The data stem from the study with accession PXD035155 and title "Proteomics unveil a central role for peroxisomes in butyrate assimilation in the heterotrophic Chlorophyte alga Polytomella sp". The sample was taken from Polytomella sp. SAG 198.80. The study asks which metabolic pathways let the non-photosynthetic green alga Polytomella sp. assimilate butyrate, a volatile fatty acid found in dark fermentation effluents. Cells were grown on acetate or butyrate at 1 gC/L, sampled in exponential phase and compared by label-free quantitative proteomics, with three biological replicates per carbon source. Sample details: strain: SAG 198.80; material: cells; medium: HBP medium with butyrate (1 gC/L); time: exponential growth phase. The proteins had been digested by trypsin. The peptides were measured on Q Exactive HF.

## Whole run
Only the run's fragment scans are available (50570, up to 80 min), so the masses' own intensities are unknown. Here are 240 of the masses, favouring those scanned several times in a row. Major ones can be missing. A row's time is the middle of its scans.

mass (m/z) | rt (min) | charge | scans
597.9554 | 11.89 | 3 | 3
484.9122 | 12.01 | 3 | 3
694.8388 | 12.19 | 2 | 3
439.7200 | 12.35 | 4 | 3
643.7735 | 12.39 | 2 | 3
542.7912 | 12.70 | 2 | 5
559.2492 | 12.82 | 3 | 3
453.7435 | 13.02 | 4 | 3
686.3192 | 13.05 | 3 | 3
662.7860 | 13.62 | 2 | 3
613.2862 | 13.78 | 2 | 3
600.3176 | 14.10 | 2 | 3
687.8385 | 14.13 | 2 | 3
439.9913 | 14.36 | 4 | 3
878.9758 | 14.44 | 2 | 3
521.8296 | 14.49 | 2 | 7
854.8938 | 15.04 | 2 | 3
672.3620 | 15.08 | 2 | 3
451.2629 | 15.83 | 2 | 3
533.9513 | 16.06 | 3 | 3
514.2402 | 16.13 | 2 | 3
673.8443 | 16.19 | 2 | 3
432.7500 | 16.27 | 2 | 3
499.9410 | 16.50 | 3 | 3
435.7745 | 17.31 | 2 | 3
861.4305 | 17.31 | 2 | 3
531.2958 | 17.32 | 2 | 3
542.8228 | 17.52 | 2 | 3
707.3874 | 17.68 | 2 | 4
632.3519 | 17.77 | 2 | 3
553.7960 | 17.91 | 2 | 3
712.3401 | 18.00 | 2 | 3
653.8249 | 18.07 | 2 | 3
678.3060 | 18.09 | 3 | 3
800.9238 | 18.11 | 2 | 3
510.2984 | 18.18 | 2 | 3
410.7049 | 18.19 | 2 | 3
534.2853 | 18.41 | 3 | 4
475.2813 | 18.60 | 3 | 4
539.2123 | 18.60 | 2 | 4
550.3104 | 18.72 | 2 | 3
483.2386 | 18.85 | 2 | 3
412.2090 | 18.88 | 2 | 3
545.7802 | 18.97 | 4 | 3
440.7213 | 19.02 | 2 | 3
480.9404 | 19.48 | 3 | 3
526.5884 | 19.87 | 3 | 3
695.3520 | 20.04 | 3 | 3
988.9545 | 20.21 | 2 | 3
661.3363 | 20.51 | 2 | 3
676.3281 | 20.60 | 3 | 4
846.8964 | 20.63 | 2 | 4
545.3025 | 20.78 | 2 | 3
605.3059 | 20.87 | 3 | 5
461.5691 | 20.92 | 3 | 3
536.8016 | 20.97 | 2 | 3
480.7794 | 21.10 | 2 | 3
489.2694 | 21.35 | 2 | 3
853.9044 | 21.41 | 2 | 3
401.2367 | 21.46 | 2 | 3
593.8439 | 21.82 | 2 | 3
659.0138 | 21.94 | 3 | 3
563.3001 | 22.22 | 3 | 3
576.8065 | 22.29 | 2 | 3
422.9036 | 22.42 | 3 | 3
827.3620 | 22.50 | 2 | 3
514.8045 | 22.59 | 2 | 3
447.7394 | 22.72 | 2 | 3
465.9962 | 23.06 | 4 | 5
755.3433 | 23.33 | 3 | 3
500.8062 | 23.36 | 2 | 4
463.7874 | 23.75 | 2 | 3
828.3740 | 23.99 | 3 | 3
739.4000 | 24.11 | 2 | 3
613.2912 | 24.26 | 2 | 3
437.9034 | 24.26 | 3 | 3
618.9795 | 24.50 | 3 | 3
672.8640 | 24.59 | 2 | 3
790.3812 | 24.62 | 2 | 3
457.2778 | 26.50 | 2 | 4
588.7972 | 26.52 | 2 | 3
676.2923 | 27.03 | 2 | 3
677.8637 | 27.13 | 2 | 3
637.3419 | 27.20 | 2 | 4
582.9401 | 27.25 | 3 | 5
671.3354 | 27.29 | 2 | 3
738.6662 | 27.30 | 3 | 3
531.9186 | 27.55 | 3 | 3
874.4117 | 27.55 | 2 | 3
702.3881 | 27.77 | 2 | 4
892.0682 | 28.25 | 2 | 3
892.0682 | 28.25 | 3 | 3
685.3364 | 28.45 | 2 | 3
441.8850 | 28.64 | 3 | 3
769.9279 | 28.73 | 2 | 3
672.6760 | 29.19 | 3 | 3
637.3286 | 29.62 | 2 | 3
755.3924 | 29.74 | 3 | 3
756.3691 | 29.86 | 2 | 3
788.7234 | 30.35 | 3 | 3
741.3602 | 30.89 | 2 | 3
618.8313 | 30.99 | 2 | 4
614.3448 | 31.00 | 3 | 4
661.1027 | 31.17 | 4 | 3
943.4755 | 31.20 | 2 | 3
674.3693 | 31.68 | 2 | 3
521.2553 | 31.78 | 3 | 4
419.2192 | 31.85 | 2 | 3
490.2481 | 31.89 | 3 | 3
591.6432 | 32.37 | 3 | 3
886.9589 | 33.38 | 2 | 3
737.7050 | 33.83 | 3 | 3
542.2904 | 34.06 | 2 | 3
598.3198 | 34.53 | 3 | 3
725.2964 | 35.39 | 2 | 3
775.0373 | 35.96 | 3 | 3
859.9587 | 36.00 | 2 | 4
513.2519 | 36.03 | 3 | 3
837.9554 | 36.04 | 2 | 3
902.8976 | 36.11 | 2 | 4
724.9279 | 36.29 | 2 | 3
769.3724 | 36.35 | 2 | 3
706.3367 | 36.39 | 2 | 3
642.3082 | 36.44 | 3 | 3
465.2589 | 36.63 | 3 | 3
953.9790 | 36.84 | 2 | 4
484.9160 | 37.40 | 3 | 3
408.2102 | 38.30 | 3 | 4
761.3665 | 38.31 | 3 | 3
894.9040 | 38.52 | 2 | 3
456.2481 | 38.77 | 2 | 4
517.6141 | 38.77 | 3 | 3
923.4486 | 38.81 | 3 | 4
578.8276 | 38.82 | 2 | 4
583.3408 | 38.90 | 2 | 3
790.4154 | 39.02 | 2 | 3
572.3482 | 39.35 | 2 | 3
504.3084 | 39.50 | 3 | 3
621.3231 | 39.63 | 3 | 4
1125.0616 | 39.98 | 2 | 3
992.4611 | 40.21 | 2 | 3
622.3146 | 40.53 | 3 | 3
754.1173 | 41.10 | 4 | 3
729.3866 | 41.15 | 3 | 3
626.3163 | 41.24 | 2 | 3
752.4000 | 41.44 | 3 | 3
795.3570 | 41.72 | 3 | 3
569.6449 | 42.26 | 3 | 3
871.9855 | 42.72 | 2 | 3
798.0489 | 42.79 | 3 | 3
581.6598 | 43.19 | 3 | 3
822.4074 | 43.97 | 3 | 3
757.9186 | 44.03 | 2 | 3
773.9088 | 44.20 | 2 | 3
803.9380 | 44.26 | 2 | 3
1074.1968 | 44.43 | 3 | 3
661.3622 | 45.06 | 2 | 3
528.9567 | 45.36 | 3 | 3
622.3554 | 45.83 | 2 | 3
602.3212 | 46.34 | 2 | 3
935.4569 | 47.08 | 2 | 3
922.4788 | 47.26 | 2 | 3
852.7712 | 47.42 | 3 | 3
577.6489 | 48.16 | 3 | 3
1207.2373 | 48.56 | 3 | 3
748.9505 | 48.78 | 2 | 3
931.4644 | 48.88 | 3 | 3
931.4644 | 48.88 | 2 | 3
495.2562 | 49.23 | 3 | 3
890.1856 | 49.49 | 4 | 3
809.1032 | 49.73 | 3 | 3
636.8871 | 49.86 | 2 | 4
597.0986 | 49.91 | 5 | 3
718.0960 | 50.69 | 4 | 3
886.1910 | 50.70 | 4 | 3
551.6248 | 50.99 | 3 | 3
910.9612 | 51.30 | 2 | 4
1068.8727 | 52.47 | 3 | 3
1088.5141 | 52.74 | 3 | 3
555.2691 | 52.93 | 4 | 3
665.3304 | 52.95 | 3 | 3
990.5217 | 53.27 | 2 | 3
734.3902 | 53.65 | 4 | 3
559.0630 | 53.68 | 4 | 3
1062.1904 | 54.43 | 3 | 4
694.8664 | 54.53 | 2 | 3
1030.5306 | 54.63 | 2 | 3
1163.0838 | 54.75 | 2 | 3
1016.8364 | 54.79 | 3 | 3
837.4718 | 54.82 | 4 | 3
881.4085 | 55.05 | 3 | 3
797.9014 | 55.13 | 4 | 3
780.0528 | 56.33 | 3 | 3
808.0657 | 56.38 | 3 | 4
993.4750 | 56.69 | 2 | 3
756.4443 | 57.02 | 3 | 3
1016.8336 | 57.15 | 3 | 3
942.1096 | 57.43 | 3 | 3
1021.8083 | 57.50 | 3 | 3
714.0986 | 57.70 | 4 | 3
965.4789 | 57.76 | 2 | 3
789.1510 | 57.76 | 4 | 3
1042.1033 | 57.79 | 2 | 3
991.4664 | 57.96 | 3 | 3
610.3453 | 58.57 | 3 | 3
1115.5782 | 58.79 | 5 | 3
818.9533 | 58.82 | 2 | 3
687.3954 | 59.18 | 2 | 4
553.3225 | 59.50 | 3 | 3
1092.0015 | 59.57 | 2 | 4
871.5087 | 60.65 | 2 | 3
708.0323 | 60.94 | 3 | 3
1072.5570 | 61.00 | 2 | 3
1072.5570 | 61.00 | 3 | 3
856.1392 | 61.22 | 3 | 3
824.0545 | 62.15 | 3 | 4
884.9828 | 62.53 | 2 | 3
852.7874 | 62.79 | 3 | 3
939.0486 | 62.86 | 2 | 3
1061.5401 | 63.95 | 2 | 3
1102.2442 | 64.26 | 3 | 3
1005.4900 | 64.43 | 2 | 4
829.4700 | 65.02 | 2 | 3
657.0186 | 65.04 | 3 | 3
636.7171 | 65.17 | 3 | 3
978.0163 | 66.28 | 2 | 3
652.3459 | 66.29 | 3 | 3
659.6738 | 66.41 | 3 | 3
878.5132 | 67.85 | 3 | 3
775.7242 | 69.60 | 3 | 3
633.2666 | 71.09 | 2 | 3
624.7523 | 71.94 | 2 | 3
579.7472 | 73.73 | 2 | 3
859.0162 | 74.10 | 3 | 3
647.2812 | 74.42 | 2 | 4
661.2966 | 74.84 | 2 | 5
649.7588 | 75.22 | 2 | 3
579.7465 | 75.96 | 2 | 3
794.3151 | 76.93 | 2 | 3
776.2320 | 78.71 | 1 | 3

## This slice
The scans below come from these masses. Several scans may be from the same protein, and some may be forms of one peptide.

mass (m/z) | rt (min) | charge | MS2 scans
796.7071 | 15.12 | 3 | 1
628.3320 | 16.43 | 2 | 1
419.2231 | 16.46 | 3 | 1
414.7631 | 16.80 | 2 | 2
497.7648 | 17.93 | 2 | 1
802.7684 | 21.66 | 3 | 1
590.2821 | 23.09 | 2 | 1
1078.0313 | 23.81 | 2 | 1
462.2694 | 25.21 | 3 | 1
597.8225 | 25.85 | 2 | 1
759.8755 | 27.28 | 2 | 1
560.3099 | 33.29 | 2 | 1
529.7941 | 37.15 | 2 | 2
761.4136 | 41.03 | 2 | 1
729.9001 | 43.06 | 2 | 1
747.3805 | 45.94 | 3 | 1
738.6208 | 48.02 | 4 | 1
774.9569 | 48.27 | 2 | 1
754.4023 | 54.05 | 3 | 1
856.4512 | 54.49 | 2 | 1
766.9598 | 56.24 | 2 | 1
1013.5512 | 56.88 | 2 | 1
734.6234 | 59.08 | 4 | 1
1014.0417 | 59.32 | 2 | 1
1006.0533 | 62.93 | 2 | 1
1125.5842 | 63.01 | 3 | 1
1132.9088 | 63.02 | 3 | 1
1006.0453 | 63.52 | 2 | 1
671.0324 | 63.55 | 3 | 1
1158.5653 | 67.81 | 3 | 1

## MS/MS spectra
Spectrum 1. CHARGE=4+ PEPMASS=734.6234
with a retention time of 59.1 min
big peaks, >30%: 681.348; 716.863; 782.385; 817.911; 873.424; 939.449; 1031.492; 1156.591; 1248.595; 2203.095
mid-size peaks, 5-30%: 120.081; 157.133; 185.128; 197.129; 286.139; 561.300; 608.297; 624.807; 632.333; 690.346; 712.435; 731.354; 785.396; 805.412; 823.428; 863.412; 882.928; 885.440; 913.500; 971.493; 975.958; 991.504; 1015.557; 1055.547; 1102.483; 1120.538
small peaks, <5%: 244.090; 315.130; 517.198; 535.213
Sequence: ALFTQALELADQAMAIGAEKDQEESKK
P(correct): 0.99
Protein: PB1 domain-containing protein (PPAR00522_LOCUS13407, A0A7S0V5M7, Polytomella parva)
Peaks accounted for:
863.412 → y7
991.504 → y8
1120.538 → y9
1248.595 → y11
624.807 → y11(2+)
681.348 → y12(2+)
716.863 → y13(2+)
782.385 → y14(2+)
817.911 → y15(2+)
939.449 → y17(2+)
1031.492 → y19(2+)
185.128 → b2
561.300 → b5
632.333 → b6
731.354 → y6-NH3
873.424 → y16-NH3(2+)
1156.591 → b11-NH3
157.133 → a2
244.090 → int. DQ
315.130 → int. ADQ
120.081 → imm. F

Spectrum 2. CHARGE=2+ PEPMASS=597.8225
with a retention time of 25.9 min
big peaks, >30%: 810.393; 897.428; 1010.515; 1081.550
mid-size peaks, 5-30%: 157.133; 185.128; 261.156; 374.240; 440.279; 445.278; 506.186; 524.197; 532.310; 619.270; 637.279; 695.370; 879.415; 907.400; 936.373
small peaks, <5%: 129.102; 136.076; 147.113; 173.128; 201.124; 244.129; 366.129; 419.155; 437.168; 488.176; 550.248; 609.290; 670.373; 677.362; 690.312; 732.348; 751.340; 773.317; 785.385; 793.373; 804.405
Sequence: LALSDYSALNK
P(correct): 0.99
Protein: PB1 domain-containing protein (PPAR00522_LOCUS13407, A0A7S0V5M7, Polytomella parva)
Peaks accounted for:
147.113 → y1
261.156 → y2
374.240 → y3
445.278 → y4
532.310 → y5
695.370 → y6
810.393 → y7
897.428 → y8
1010.515 → y9
1081.550 → y10
185.128 → b2
129.102 → y1-H2O
244.129 → y2-NH3
677.362 → y6-H2O
793.373 → y7-NH3
879.415 → y8-H2O
732.348 → b7-H2O
157.133 → a2
173.128 → int. LS-CO
201.124 → int. LS
366.129 → int. SDY
437.168 → int. DYSA
136.076 → imm. Y

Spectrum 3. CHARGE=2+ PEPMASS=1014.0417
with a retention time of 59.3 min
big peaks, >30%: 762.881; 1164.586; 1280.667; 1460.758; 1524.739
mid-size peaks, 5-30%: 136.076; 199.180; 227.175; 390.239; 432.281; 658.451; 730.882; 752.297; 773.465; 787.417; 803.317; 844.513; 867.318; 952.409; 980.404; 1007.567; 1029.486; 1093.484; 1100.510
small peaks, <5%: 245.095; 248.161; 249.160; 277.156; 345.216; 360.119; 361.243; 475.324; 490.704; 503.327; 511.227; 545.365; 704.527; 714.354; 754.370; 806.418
Sequence: LIYLPM[+15.9949]N[+0.9840]GTYADLLALTK
P(correct): 0.95
Protein: PB1 domain-containing protein (PPAR00522_LOCUS13407, A0A7S0V5M7, Polytomella parva)
Peaks accounted for:
248.161 → y2
361.243 → y3
432.281 → y4
545.365 → y5
658.451 → y6
773.465 → y7
844.513 → y8
1007.567 → y9
1280.667 → y12
714.354 → y13(2+)
1524.739 → y14
762.881 → y14(2+)
227.175 → b2
390.239 → b3
503.327 → b4
1460.758 → y14-CH4SO
730.882 → y14-CH4SO(2+)
754.370 → y14-NH3(2+)
199.180 → a2
475.324 → a4
245.095 → int. PM[+15.9949]
249.160 → int. IY-CO
277.156 → int. IY
360.119 → int. PM[+15.9949]N[+0.9840]
136.076 → imm. Y

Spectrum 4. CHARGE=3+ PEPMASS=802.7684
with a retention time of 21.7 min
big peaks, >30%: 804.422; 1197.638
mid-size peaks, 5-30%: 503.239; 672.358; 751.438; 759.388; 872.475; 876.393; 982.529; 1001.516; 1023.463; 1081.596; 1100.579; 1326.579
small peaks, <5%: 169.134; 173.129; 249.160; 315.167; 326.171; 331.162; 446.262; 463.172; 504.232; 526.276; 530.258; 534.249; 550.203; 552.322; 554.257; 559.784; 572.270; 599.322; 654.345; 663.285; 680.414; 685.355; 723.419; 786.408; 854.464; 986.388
Sequence: STAAQAKPVQVQPVEISPEVAEK
P(correct): 0.99
Protein: PB1 domain-containing protein (PPAR00522_LOCUS13407, A0A7S0V5M7, Polytomella parva)
Peaks accounted for:
446.262 → y4
672.358 → y6
759.388 → y7
872.475 → y8
1001.516 → y9
1100.579 → y10
1197.638 → y11
599.322 → y11(2+)
331.162 → b4
530.258 → b6
854.464 → b9
982.529 → b10
1081.596 → b11
654.345 → y6-H2O
326.171 → int. PVE

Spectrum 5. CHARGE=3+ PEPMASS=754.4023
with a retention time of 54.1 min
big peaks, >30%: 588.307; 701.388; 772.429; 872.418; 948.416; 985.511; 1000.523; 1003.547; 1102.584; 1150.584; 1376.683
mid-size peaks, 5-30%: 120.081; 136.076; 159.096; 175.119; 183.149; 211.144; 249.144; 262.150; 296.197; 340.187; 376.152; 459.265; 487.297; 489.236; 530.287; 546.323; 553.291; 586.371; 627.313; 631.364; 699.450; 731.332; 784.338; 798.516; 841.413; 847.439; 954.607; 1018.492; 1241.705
Sequence: FAAVSDDQALASEGVVIVALGAR as its M+2 isotope
P(correct): 0.85
Protein: FACT complex subunit (PPAR00522_LOCUS21503, A0A7S0VKR2, Polytomella parva)
Peaks accounted for:
175.119 → y1
487.297 → y5
586.371 → y6
699.450 → y7
798.516 → y8
954.607 → y10
1241.705 → y13
1018.492 → b10
262.150 → a3
120.081 → imm. F

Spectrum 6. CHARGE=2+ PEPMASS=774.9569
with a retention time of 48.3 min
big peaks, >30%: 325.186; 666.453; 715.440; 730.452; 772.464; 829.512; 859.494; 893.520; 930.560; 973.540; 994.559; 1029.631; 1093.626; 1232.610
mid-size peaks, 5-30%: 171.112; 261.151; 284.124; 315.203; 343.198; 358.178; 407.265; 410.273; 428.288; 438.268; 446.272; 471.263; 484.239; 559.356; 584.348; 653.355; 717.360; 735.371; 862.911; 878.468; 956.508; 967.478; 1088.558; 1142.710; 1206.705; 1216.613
Sequence: LGATLVTYPM[+15.9949]LLIK
P(correct): 0.90
Protein: Uncharacterized protein (PPAR00522_LOCUS6959, A0A7S0UVS8, Polytomella parva)
Peaks accounted for:
730.452 → y6
893.520 → y7
994.559 → y8
1093.626 → y9
1206.705 → y10
171.112 → b2
343.198 → b4
666.453 → y6-CH4SO
829.512 → y7-CH4SO
930.560 → y8-CH4SO
1029.631 → y9-CH4SO
1142.710 → y10-CH4SO
325.186 → b4-H2O
438.268 → b5-H2O
315.203 → a4
358.178 → int. PM[+15.9949]L
471.263 → int. PM[+15.9949]LL
584.348 → int. PM[+15.9949]LLI
Likely also present: ISPDAIFLAC[+57.0215]GSDNSGGVLAVTR, 3+, precursor 774.06. Ions: y4 446.272, b5 484.239, y5 559.356, y7 715.440, y8 772.464, y9 859.494, y10 973.540

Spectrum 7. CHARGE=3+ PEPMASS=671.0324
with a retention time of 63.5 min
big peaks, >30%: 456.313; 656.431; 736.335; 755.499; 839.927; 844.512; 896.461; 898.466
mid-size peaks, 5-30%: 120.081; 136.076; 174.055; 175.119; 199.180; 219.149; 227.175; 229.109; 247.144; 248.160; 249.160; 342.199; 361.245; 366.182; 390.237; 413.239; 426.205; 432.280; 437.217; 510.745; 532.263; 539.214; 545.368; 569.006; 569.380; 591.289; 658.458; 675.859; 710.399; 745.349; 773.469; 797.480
Relative to scan 3, the neutral mass is about 15.99 Da lighter. Recurring here: that scan's b3, y2, y3, y4, y5, y6, y7 and y8.
Sequence: LIYLPMN[+0.9840]GTYADLLALTK
P(correct): 0.85
Protein: PB1 domain-containing protein (PPAR00522_LOCUS13407, A0A7S0V5M7, Polytomella parva)
Peaks accounted for:
248.160 → y2
361.245 → y3
432.280 → y4
545.368 → y5
658.458 → y6
773.469 → y7
844.512 → y8
227.175 → b2
390.237 → b3
199.180 → a2
342.199 → int. DLL
413.239 → int. ADLL
136.076 → imm. Y

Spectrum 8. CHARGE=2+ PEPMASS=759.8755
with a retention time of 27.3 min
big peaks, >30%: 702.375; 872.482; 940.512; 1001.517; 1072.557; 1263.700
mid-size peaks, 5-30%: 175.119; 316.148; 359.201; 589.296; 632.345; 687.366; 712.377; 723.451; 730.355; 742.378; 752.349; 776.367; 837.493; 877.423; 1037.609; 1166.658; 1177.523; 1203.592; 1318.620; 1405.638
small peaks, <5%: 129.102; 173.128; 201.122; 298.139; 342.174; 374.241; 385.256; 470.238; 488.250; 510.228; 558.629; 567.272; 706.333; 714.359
Sequence: LSDMAEGIITEPSR
P(correct): 0.99
Protein: FACT complex subunit (PPAR00522_LOCUS21503, A0A7S0VKR2, Polytomella parva)
Peaks accounted for:
175.119 → y1
359.201 → y3
488.250 → y4
589.296 → y5
702.375 → y6
872.482 → y8
1001.517 → y9
1072.557 → y10
1203.592 → y11
1318.620 → y12
1405.638 → y13
201.122 → b2
316.148 → b3
342.174 → y3-NH3
470.238 → y4-H2O
298.139 → b3-H2O
173.128 → a2

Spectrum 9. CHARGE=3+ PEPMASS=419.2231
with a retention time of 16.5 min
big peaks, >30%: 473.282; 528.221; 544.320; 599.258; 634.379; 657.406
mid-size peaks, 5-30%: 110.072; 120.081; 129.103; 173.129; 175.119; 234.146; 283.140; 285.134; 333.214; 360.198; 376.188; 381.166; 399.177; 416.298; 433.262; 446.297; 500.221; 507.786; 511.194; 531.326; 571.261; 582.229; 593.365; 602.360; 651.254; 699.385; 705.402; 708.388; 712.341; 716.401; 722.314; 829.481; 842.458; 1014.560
Sequence: HFNEALALNAR
P(correct): 0.99
Protein: PB1 domain-containing protein (PPAR00522_LOCUS13407, A0A7S0V5M7, Polytomella parva)
Peaks accounted for:
175.119 → y1
360.198 → y3
473.282 → y4
544.320 → y5
657.406 → y6
285.134 → b2
399.177 → b3
528.221 → b4
599.258 → b5
712.341 → b6
381.166 → b3-H2O
511.194 → b4-NH3
582.229 → b5-NH3
500.221 → a4
571.261 → a5
110.072 → imm. H
120.081 → imm. F

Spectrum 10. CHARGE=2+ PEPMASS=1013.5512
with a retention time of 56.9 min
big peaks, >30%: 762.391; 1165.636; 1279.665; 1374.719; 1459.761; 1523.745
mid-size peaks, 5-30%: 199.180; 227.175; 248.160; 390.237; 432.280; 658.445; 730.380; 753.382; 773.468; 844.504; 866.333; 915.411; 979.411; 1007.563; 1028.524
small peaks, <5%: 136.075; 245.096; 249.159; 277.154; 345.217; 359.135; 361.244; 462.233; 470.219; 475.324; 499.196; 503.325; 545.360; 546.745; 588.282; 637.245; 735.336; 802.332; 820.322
Against scan 3, this peptide measures about 0.98 Da lighter. The peaks in common include scan 3's y2, y3, y4, y5, y6, y7, y8 and y9. Moved by the same mass, divided by the ion's charge: that scan's y12 to 1279.665, y14 to 1523.745, y14(2+) to 762.391.
Sequence: LIYLPM[+15.9949]NGTYADLLALTK
P(correct): 0.99
Protein: PB1 domain-containing protein (PPAR00522_LOCUS13407, A0A7S0V5M7, Polytomella parva)
Peaks accounted for:
248.160 → y2
361.244 → y3
432.280 → y4
545.360 → y5
658.445 → y6
773.468 → y7
844.504 → y8
1007.563 → y9
1165.636 → y11
1279.665 → y12
1523.745 → y14
762.391 → y14(2+)
227.175 → b2
390.237 → b3
503.325 → b4
753.382 → y14-H2O(2+)
199.180 → a2
475.324 → a4
245.096 → int. PM[+15.9949]
249.159 → int. IY-CO
277.154 → int. IY
359.135 → int. PM[+15.9949]N
136.075 → imm. Y

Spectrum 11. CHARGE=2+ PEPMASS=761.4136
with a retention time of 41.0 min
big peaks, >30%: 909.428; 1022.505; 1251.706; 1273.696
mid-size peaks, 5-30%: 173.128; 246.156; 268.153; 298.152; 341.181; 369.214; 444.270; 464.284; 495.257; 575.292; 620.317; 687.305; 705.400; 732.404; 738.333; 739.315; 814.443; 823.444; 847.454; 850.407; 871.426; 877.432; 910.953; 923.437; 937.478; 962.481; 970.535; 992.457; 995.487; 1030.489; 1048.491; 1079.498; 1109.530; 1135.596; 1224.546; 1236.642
Sequence: ATLTLLGIEDGQYK
P(correct): 0.90
Protein: Methyltransferase domain-containing protein (PPAR00522_LOCUS1184, A0A7S0UR93, Polytomella parva)
Peaks accounted for:
495.257 → y4
739.315 → y6
909.428 → y8
1022.505 → y9
1135.596 → y10
1236.642 → y11
369.214 → b4-H2O

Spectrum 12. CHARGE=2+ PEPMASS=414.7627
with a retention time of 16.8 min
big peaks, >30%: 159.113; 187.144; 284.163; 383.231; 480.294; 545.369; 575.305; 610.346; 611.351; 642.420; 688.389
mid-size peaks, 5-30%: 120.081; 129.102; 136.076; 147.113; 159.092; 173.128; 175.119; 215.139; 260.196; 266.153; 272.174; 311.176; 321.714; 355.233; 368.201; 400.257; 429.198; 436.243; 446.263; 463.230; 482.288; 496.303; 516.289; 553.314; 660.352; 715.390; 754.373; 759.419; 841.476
Sequence: SVPSVVIK
P(correct): 0.95
Protein: Ferredoxin-thioredoxin reductase catalytic chain, chloroplastic (PPAR00522_LOCUS15779, A0A7S0YQ62, Polytomella parva)
Peaks accounted for:
147.113 → y1
260.196 → y2
545.369 → y5
642.420 → y6
321.714 → y6(2+)
284.163 → b3
129.102 → y1-H2O
266.153 → b3-H2O
159.113 → a2
383.231 → int. VPSV

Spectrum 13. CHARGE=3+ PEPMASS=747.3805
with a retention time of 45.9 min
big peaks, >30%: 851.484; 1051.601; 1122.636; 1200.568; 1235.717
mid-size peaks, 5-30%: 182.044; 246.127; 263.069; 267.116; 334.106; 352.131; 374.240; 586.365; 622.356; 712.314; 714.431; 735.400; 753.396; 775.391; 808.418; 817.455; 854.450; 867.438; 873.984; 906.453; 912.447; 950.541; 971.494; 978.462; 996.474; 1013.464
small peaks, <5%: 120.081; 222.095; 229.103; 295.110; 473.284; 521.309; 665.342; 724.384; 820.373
Sequence: DM[+15.9949]AC[+57.0215]LGLNNLATVHQLLANR
P(correct): 0.99
Protein: PB1 domain-containing protein (PPAR00522_LOCUS13407, A0A7S0V5M7, Polytomella parva)
Peaks accounted for:
473.284 → y4
586.365 → y5
714.431 → y6
851.484 → y7
950.541 → y8
1051.601 → y9
1122.636 → y10
1235.717 → y11
817.455 → y15(2+)
263.069 → b2
334.106 → b3

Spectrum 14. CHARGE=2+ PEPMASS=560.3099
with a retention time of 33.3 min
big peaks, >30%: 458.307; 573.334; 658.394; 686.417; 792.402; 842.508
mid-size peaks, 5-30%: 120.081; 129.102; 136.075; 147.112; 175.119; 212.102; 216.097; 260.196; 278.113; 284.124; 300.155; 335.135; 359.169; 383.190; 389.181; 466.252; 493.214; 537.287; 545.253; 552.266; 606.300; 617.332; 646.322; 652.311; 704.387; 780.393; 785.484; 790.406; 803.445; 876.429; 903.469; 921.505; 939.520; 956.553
Sequence: YNGVLDAVIR
P(correct): 0.99
Protein: Uncharacterized protein (PPAR00522_LOCUS6959, A0A7S0UVS8, Polytomella parva)
Peaks accounted for:
175.119 → y1
458.307 → y4
573.334 → y5
686.417 → y6
785.484 → y7
842.508 → y8
956.553 → y9
278.113 → b2
335.135 → b3
939.520 → y9-NH3
300.155 → int. LDA
136.075 → imm. Y

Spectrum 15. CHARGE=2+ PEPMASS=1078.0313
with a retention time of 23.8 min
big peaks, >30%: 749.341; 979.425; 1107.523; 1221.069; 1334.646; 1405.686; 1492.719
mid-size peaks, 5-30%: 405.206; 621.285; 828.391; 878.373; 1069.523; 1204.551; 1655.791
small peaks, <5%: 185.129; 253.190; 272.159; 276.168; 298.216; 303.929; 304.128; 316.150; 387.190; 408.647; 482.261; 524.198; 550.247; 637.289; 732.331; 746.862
Relative to scan 2, this peptide measures about 960.42 Da heavier. Recurring here: scan 2's b2. Moved by the same mass: that scan's y1 to 1107.523 (y10 here), y3 to 1334.646 (y12 here), y4 to 1405.686 (y13 here), y5 to 1492.719 (y14 here), y6 to 1655.791 (y15 here).
Sequence: LALSDYSALNKTEGATDETR
P(correct): 0.99
Protein: PB1 domain-containing protein (PPAR00522_LOCUS13407, A0A7S0V5M7, Polytomella parva)
Peaks accounted for:
276.168 → y2
405.206 → y3
621.285 → y5
749.341 → y7
878.373 → y8
979.425 → y9
1107.523 → y10
1334.646 → y12
1405.686 → y13
1492.719 → y14
746.862 → y14(2+)
1655.791 → y15
828.391 → y15(2+)
185.129 → b2
298.216 → b3
1204.551 → y11-NH3
482.261 → b5-H2O
1069.523 → prec-NH3(2+)
272.159 → int. ALS
316.150 → int. LSD

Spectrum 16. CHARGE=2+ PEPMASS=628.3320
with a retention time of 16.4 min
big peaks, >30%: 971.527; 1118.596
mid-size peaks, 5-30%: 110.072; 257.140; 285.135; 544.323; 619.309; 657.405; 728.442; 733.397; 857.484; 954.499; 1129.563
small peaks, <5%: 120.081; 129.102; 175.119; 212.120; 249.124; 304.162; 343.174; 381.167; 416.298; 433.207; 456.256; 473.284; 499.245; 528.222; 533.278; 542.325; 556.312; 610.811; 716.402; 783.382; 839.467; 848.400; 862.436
Same neutral mass as scan 9, at another charge and at about the same time. Shared peaks include that scan's b2, b4, y1, y4, y5 and y6.
Sequence: HFNEALALNAR
P(correct): 0.99
Protein: PB1 domain-containing protein (PPAR00522_LOCUS13407, A0A7S0V5M7, Polytomella parva)
Peaks accounted for:
175.119 → y1
473.284 → y4
544.323 → y5
657.405 → y6
728.442 → y7
857.484 → y8
971.527 → y9
1118.596 → y10
285.135 → b2
528.222 → b4
783.382 → b7
343.174 → y3-NH3
456.256 → y4-NH3
839.467 → y8-H2O
954.499 → y9-NH3
381.167 → b3-H2O
257.140 → a2
110.072 → imm. H
120.081 → imm. F

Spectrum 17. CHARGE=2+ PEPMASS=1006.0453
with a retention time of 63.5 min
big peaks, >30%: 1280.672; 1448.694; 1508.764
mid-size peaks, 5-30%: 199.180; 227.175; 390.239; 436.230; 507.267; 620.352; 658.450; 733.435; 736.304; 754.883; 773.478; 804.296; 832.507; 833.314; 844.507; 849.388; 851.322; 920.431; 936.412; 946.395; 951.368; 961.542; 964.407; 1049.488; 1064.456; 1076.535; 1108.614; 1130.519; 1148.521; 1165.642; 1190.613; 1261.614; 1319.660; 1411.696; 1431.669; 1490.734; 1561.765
The same neutral mass as scan 7, at another charge and at about the same time. Recurring here: that scan's b2, b3, y6, y7 and y8.
Sequence: LIYLPMN[+0.9840]GTYADLLALTK
P(correct): 0.99
Protein: PB1 domain-containing protein (PPAR00522_LOCUS13407, A0A7S0V5M7, Polytomella parva)
Peaks accounted for:
658.450 → y6
773.478 → y7
844.507 → y8
1108.614 → y10
1165.642 → y11
1280.672 → y12
1411.696 → y13
1508.764 → y14
754.883 → y14(2+)
227.175 → b2
390.239 → b3
1490.734 → y14-H2O
1448.694 → b13-H2O
199.180 → a2

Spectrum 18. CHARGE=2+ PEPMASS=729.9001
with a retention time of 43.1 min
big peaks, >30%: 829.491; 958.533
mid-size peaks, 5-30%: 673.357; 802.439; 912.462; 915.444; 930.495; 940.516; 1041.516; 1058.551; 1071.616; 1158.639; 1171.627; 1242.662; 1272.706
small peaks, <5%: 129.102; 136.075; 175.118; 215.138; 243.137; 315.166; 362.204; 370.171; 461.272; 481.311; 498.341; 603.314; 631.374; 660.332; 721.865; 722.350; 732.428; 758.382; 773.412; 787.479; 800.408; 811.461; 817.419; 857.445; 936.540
Sequence: SVNSLEPSFPILR
P(correct): 0.99
Protein: Uncharacterized protein (PPAR00522_LOCUS1152, A0A7S0UJV7, Polytomella parva)
Peaks accounted for:
175.118 → y1
498.341 → y4
732.428 → y6
829.491 → y7
958.533 → y8
1071.616 → y9
1158.639 → y10
1272.706 → y11
481.311 → y4-NH3
940.516 → y8-H2O
370.171 → b4-H2O
315.166 → int. NSL

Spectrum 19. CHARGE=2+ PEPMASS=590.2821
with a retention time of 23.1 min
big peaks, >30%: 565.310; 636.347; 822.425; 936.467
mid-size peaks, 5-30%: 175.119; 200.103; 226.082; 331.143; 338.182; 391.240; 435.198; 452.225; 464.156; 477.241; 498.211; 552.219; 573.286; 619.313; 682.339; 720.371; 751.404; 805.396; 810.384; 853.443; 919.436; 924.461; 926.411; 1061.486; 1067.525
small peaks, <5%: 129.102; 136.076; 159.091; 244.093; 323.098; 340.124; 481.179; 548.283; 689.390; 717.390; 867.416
Sequence: ENNWALNYR
P(correct): 0.99
Protein: Uncharacterized protein (PPAR00522_LOCUS1152, A0A7S0UJV7, Polytomella parva)
Peaks accounted for:
175.119 → y1
338.182 → y2
452.225 → y3
565.310 → y4
636.347 → y5
822.425 → y6
936.467 → y7
244.093 → b2
435.198 → y3-NH3
548.283 → y4-NH3
805.396 → y6-NH3
919.436 → y7-NH3
226.082 → b2-H2O
340.124 → b3-H2O
136.076 → imm. Y
159.091 → imm. W

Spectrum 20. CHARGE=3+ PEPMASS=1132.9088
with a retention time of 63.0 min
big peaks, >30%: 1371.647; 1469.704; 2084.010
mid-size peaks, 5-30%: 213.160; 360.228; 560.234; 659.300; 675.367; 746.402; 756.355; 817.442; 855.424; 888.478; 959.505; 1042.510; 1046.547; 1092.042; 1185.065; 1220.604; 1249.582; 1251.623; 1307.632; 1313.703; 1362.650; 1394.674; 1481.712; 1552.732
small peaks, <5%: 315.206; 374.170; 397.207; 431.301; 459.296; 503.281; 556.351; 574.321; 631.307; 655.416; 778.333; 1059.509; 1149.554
Sequence: LVFVPVPFEADVPLGELASSSSSSAAAATAAEGVK + a sodium ion in place of a proton (+21.982 Da) (site open)
P(correct): 0.90
Protein: PB1 domain-containing protein (PPAR00522_LOCUS13407, A0A7S0V5M7, Polytomella parva)
Peaks accounted for:
503.281 → y5
574.321 → y6
675.367 → y7
746.402 → y8
817.442 → y9
888.478 → y10
959.505 → y11
1046.547 → y12
1220.604 → y14
1307.632 → y15
1394.674 → y16
1481.712 → y17
1552.732 → y18
2084.010 → y23
1042.510 → y23(2+)
1092.042 → y24(2+)
1149.554 → y25(2+)
1185.065 → y26(2+)
1249.582 → y27(2+)
1371.647 → y29(2+)
1469.704 → y31(2+)
213.160 → b2
360.228 → b3
459.296 → b4
556.351 → b5
655.416 → b6
1313.703 → b12
1362.650 → y29-H2O(2+)
431.301 → a4
374.170 → int. PFE
560.234 → int. PFEAD
659.300 → int. PFEADV

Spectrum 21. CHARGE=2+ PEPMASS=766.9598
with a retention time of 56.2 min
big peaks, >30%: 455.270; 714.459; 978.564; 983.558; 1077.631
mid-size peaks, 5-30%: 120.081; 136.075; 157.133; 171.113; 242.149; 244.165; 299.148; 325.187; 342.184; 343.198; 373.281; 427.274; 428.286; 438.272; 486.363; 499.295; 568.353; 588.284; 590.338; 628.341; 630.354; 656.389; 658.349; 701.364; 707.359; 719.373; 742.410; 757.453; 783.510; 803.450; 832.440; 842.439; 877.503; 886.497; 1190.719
Against scan 6, the neutral mass is about 15.99 Da lighter. Recurring here: that scan's b2 and b4. Moved by the same mass: scan 6's y6 to 714.459, y8 to 978.564, y9 to 1077.631, y10 to 1190.719.
Sequence: LGATLVTYPMLLIK
P(correct): 0.99
Protein: Uncharacterized protein (PPAR00522_LOCUS6959, A0A7S0UVS8, Polytomella parva)
Peaks accounted for:
373.281 → y3
486.363 → y4
714.459 → y6
978.564 → y8
1077.631 → y9
1190.719 → y10
171.113 → b2
242.149 → b3
343.198 → b4
656.389 → b7
325.187 → b4-H2O
438.272 → b5-H2O
342.184 → int. PML
455.270 → int. PMLL
568.353 → int. PMLLI
136.075 → imm. Y

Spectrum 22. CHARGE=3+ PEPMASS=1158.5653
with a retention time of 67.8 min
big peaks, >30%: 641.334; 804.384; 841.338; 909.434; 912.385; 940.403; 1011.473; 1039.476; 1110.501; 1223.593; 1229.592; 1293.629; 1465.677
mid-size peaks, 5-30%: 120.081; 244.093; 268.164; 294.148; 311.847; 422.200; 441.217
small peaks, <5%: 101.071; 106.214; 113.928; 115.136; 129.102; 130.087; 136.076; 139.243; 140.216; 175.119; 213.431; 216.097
Sequence: YFDKDGDVVAITNTQDLLTAFQDVYSIFM[+15.9949]K
P(correct): 0.90
Protein: PB1 domain-containing protein (PPAR00522_LOCUS13407, A0A7S0V5M7, Polytomella parva)
Peaks accounted for:
294.148 → y2
441.217 → y3
641.334 → y5
1293.629 → y10
841.338 → b7
940.403 → b8
1039.476 → b9
1110.501 → b10
1223.593 → b11
129.102 → y1-H2O
130.087 → y1-NH3
1011.473 → a9
216.097 → int. TN
244.093 → int. QD
101.071 → imm. Q
120.081 → imm. F
136.076 → imm. Y

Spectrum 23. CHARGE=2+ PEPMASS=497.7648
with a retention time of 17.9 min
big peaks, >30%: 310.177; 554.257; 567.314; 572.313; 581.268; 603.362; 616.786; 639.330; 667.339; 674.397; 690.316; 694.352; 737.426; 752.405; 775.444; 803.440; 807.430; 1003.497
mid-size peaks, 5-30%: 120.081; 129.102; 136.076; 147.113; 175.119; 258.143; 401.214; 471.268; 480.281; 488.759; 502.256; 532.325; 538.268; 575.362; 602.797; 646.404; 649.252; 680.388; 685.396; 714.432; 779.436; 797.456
Sequence: QEGLSGLYK
P(correct): 0.99
Protein: Uncharacterized protein (PPAR00522_LOCUS6959, A0A7S0UVS8, Polytomella parva)
Peaks accounted for:
147.113 → y1
310.177 → y2
480.281 → y4
567.314 → y5
680.388 → y6
737.426 → y7
129.102 → y1-H2O
554.257 → b6-H2O
667.339 → b7-H2O
488.759 → prec-H2O(2+)
258.143 → int. GLS
136.076 → imm. Y
Likely also present: RVIYAAELTAQPR, 3+, precursor 496.62. Ions: y1 175.119, y4 471.268, b4 532.325, y5 572.313, b5 603.362, b6 674.397, y6 685.396, b7 803.440

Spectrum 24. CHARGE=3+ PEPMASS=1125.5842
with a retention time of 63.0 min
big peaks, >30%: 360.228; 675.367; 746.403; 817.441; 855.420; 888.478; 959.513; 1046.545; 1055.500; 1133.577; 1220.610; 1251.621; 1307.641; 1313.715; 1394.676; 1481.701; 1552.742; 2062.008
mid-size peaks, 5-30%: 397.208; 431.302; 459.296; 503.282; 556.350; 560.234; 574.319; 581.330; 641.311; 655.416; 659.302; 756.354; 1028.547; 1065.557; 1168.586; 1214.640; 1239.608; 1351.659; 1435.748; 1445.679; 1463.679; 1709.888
Relative to scan 20, the neutral mass is about 21.97 Da lighter. The peaks in common include scan 20's y10, y11, y12, y14, y15, y16, y17 and y18. Moved by the same mass: that scan's y23 to 2062.008.
Sequence: LVFVPVPFEADVPLGELASSSSSSAAAATAAEGVK
P(correct): 0.99
Protein: PB1 domain-containing protein (PPAR00522_LOCUS13407, A0A7S0V5M7, Polytomella parva)
Peaks accounted for:
503.282 → y5
574.319 → y6
675.367 → y7
746.403 → y8
817.441 → y9
888.478 → y10
959.513 → y11
1046.545 → y12
1133.577 → y13
1220.610 → y14
1307.641 → y15
1394.676 → y16
1481.701 → y17
1552.742 → y18
2062.008 → y23
360.228 → b3
459.296 → b4
556.350 → b5
655.416 → b6
1214.640 → b11
1313.715 → b12
1351.659 → y29-H2O(2+)
431.302 → a4
397.208 → int. PLGE
560.234 → int. PFEAD
581.330 → int. PLGELA
659.302 → int. PFEADV

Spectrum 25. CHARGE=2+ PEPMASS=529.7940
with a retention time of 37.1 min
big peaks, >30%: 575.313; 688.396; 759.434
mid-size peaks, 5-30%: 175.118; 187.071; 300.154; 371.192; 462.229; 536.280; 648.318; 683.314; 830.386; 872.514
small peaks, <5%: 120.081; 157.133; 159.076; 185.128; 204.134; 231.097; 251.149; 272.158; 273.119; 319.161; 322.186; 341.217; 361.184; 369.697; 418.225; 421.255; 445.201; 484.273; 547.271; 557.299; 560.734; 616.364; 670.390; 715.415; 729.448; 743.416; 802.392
Sequence: DALALLTADR
P(correct): 0.99
Protein: PB1 domain-containing protein (PPAR00522_LOCUS13407, A0A7S0V5M7, Polytomella parva)
Peaks accounted for:
175.118 → y1
361.184 → y3
462.229 → y4
575.313 → y5
688.396 → y6
759.434 → y7
872.514 → y8
187.071 → b2
300.154 → b3
371.192 → b4
484.273 → b5
273.119 → y2-NH3
445.201 → y4-NH3
557.299 → y5-H2O
670.390 → y6-H2O
159.076 → a2
272.158 → a3
157.133 → int. AL-CO
185.128 → int. AL

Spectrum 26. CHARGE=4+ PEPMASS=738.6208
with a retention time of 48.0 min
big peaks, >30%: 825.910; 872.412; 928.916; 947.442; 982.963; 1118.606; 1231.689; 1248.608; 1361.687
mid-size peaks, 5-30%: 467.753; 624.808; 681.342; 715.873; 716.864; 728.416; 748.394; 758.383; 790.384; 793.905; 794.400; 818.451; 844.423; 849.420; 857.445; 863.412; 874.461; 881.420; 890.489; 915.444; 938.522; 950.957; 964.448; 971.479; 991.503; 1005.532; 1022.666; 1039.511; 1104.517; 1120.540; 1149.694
Relative to scan 1, the neutral mass is about 15.99 Da heavier. Recurring here: scan 1's y7, y8, y9, y11, y11(2+), y12(2+) and y13(2+). Moved by the same mass, divided by the ion's charge: that scan's y14(2+) to 790.384, y15(2+) to 825.910, y17(2+) to 947.442.
Sequence: ALFTQALELADQAM[+15.9949]AIGAEKDQEESKK
P(correct): 0.90
Protein: PB1 domain-containing protein (PPAR00522_LOCUS13407, A0A7S0V5M7, Polytomella parva)
Peaks accounted for:
748.394 → y6
863.412 → y7
991.503 → y8
1120.540 → y9
1248.608 → y11
624.808 → y11(2+)
1361.687 → y12
681.342 → y12(2+)
716.864 → y13(2+)
790.384 → y14(2+)
825.910 → y15(2+)
947.442 → y17(2+)
982.963 → y18(2+)
1039.511 → y19(2+)
874.461 → b8
758.383 → y14-CH4SO(2+)
793.905 → y15-CH4SO(2+)
881.420 → y16-NH3(2+)
915.444 → y17-CH4SO(2+)
857.445 → b8-NH3
794.400 → y15-CH4SO(2+) M+1

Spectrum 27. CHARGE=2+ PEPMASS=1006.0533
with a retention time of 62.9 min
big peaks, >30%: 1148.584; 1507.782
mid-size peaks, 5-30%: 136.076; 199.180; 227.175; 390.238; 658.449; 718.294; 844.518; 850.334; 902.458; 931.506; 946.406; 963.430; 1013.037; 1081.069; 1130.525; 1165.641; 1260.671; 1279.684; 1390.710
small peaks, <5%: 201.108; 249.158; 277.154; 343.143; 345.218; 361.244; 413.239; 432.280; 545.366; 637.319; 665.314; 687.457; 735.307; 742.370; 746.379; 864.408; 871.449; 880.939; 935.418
Sequence: LIYLPMNGTYADLLALTK as its M+1 isotope
P(correct): 0.99
Protein: PB1 domain-containing protein (PPAR00522_LOCUS13407, A0A7S0V5M7, Polytomella parva)
Peaks accounted for:
361.244 → y3
432.280 → y4
545.366 → y5
658.449 → y6
844.518 → y8
1165.641 → y11
1279.684 → y12
1507.782 → y14
227.175 → b2
390.238 → b3
1148.584 → b10-H2O
199.180 → a2
249.158 → int. IY-CO
277.154 → int. IY
343.143 → int. PMN
413.239 → int. ADLL
136.076 → imm. Y

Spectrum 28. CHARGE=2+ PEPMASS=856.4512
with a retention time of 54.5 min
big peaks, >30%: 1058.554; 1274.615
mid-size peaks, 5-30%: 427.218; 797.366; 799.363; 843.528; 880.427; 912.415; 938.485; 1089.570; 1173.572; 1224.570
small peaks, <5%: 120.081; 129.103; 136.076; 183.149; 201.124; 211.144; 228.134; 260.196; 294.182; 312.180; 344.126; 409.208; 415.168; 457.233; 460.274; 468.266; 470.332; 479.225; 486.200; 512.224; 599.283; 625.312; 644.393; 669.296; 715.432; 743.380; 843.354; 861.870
Sequence: VGAPLTDPMDAAIEALK
P(correct): 0.99
Protein: FACT complex subunit (PPAR00522_LOCUS21503, A0A7S0VKR2, Polytomella parva)
Peaks accounted for:
260.196 → y2
460.274 → y4
644.393 → y6
715.432 → y7
1058.554 → y10
1173.572 → y11
1274.615 → y12
228.134 → b3
129.103 → a2
183.149 → int. PL-CO
211.144 → int. PL
344.126 → int. DPM
427.218 → int. PLTD
486.200 → int. PMDAA
599.283 → int. PMDAAI

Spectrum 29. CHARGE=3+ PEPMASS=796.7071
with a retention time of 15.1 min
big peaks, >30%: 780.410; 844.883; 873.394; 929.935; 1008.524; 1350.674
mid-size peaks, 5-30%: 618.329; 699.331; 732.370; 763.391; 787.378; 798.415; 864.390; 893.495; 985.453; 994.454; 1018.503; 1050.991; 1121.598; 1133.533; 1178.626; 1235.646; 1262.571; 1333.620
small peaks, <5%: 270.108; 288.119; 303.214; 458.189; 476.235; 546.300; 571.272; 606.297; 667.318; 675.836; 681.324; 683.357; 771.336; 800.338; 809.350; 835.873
Sequence: ASEIELGPEEAEDERKEAEEK
P(correct): 0.99
Protein: PB1 domain-containing protein (PPAR00522_LOCUS13407, A0A7S0V5M7, Polytomella parva)
Peaks accounted for:
476.235 → y4
1018.503 → y8
1133.533 → y9
1262.571 → y10
1333.620 → y11
667.318 → y11(2+)
844.883 → y14(2+)
873.394 → y15(2+)
929.935 → y16(2+)
994.454 → y17(2+)
1050.991 → y18(2+)
288.119 → b3
835.873 → y14-H2O(2+)
864.390 → y15-H2O(2+)
985.453 → y17-H2O(2+)
270.108 → b3-H2O

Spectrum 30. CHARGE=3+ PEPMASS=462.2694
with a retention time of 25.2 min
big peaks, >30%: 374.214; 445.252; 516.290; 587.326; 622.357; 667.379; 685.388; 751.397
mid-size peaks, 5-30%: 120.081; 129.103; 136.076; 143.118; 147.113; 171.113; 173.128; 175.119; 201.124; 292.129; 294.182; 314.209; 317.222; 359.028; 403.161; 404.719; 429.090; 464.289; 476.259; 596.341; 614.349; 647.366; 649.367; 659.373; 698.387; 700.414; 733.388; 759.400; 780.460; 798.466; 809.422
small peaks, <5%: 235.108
Sequence: EKTIAAALAAAGAAR
P(correct): 0.99
Protein: PB1 domain-containing protein (PPAR00522_LOCUS13407, A0A7S0V5M7, Polytomella parva)
Peaks accounted for:
175.119 → y1
374.214 → y4
445.252 → y5
516.290 → y6
587.326 → y7
700.414 → y8
614.349 → b6
685.388 → b7
798.466 → b8
596.341 → b6-H2O
667.379 → b7-H2O
780.460 → b8-H2O

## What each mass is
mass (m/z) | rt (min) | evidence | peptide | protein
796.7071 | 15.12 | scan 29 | ASEIELGPEEAEDERKEAEEK | PB1 domain-containing protein (A0A7S0V5M7)
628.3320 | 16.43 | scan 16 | HFNEALALNAR | PB1 domain-containing protein (A0A7S0V5M7)
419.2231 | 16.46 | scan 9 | HFNEALALNAR | PB1 domain-containing protein (A0A7S0V5M7)
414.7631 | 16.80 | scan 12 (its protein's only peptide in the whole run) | SVPSVVIK | Ferredoxin-thioredoxin reductase catalytic chain, chloroplastic (A0A7S0YQ62) (rests on one peptide)
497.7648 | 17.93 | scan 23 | QEGLSGLYK | Uncharacterized protein (A0A7S0UVS8)
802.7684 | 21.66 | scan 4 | STAAQAKPVQVQPVEISPEVAEK | PB1 domain-containing protein (A0A7S0V5M7)
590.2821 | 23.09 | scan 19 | ENNWALNYR | Uncharacterized protein (A0A7S0UJV7)
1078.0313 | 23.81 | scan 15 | LALSDYSALNKTEGATDETR | PB1 domain-containing protein (A0A7S0V5M7)
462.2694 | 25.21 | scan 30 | EKTIAAALAAAGAAR | PB1 domain-containing protein (A0A7S0V5M7)
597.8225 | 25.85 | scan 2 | LALSDYSALNK | PB1 domain-containing protein (A0A7S0V5M7)
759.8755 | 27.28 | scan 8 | LSDMAEGIITEPSR | FACT complex subunit (A0A7S0VKR2)
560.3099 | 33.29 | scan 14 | YNGVLDAVIR | Uncharacterized protein (A0A7S0UVS8)
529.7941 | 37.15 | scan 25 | DALALLTADR | PB1 domain-containing protein (A0A7S0V5M7)
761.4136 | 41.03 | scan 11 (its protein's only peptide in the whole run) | ATLTLLGIEDGQYK | Methyltransferase domain-containing protein (A0A7S0UR93) (rests on one peptide)
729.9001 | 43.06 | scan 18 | SVNSLEPSFPILR | Uncharacterized protein (A0A7S0UJV7)
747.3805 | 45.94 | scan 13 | DM[+15.9949]AC[+57.0215]LGLNNLATVHQLLANR | PB1 domain-containing protein (A0A7S0V5M7)
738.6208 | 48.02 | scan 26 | ALFTQALELADQAM[+15.9949]AIGAEKDQEESKK | PB1 domain-containing protein (A0A7S0V5M7)
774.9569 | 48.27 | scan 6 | LGATLVTYPM[+15.9949]LLIK | Uncharacterized protein (A0A7S0UVS8)
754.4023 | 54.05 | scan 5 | FAAVSDDQALASEGVVIVALGAR as its M+2 isotope | FACT complex subunit (A0A7S0VKR2)
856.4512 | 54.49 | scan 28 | VGAPLTDPMDAAIEALK | FACT complex subunit (A0A7S0VKR2)
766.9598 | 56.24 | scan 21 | LGATLVTYPMLLIK | Uncharacterized protein (A0A7S0UVS8)
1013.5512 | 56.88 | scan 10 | LIYLPM[+15.9949]NGTYADLLALTK | PB1 domain-containing protein (A0A7S0V5M7)
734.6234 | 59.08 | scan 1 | ALFTQALELADQAMAIGAEKDQEESKK | PB1 domain-containing protein (A0A7S0V5M7)
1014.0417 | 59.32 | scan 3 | LIYLPM[+15.9949]N[+0.9840]GTYADLLALTK | PB1 domain-containing protein (A0A7S0V5M7)
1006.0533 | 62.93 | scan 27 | LIYLPMNGTYADLLALTK as its M+1 isotope | PB1 domain-containing protein (A0A7S0V5M7)
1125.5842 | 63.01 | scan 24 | LVFVPVPFEADVPLGELASSSSSSAAAATAAEGVK | PB1 domain-containing protein (A0A7S0V5M7)
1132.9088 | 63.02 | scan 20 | LVFVPVPFEADVPLGELASSSSSSAAAATAAEGVK with a sodium ion in place of a proton (+21.982 Da) (unlocalised) | PB1 domain-containing protein (A0A7S0V5M7)
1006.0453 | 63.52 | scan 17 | LIYLPMN[+0.9840]GTYADLLALTK | PB1 domain-containing protein (A0A7S0V5M7)
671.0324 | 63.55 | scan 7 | LIYLPMN[+0.9840]GTYADLLALTK | PB1 domain-containing protein (A0A7S0V5M7)
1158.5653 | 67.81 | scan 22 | YFDKDGDVVAITNTQDLLTAFQDVYSIFM[+15.9949]K | PB1 domain-containing protein (A0A7S0V5M7)

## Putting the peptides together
- Scans 1, 2, 3, 4, 7, 9, 10, 13, 15, 16, 17, 20, 22, 24, 25, 26, 27, 29 and 30: 12 peptides of PB1 domain-containing protein (PPAR00522_LOCUS13407, A0A7S0V5M7, Polytomella parva). These scans cover residues 7-29, 120-139, 147-161, 201-218, 231-260, 280-314, 373-392, 421-431, 494-503, 509-535 and 618-638 of its 686 residues.
- Scans 5, 8 and 28: 3 peptides of FACT complex subunit (PPAR00522_LOCUS21503, A0A7S0VKR2, Polytomella parva). These scans cover residues 216-229, 257-279 and 319-335 of its 473 residues.
- Scans 6, 14, 21 and 23: 3 peptides of Uncharacterized protein (PPAR00522_LOCUS6959, A0A7S0UVS8, Polytomella parva). These scans cover residues 268-281, 297-306 and 310-318 of its 418 residues.
- Scans 18 and 19: 2 peptides of Uncharacterized protein (PPAR00522_LOCUS1152, A0A7S0UJV7, Polytomella parva). These scans cover residues 74-86 and 166-174 of its 184 residues.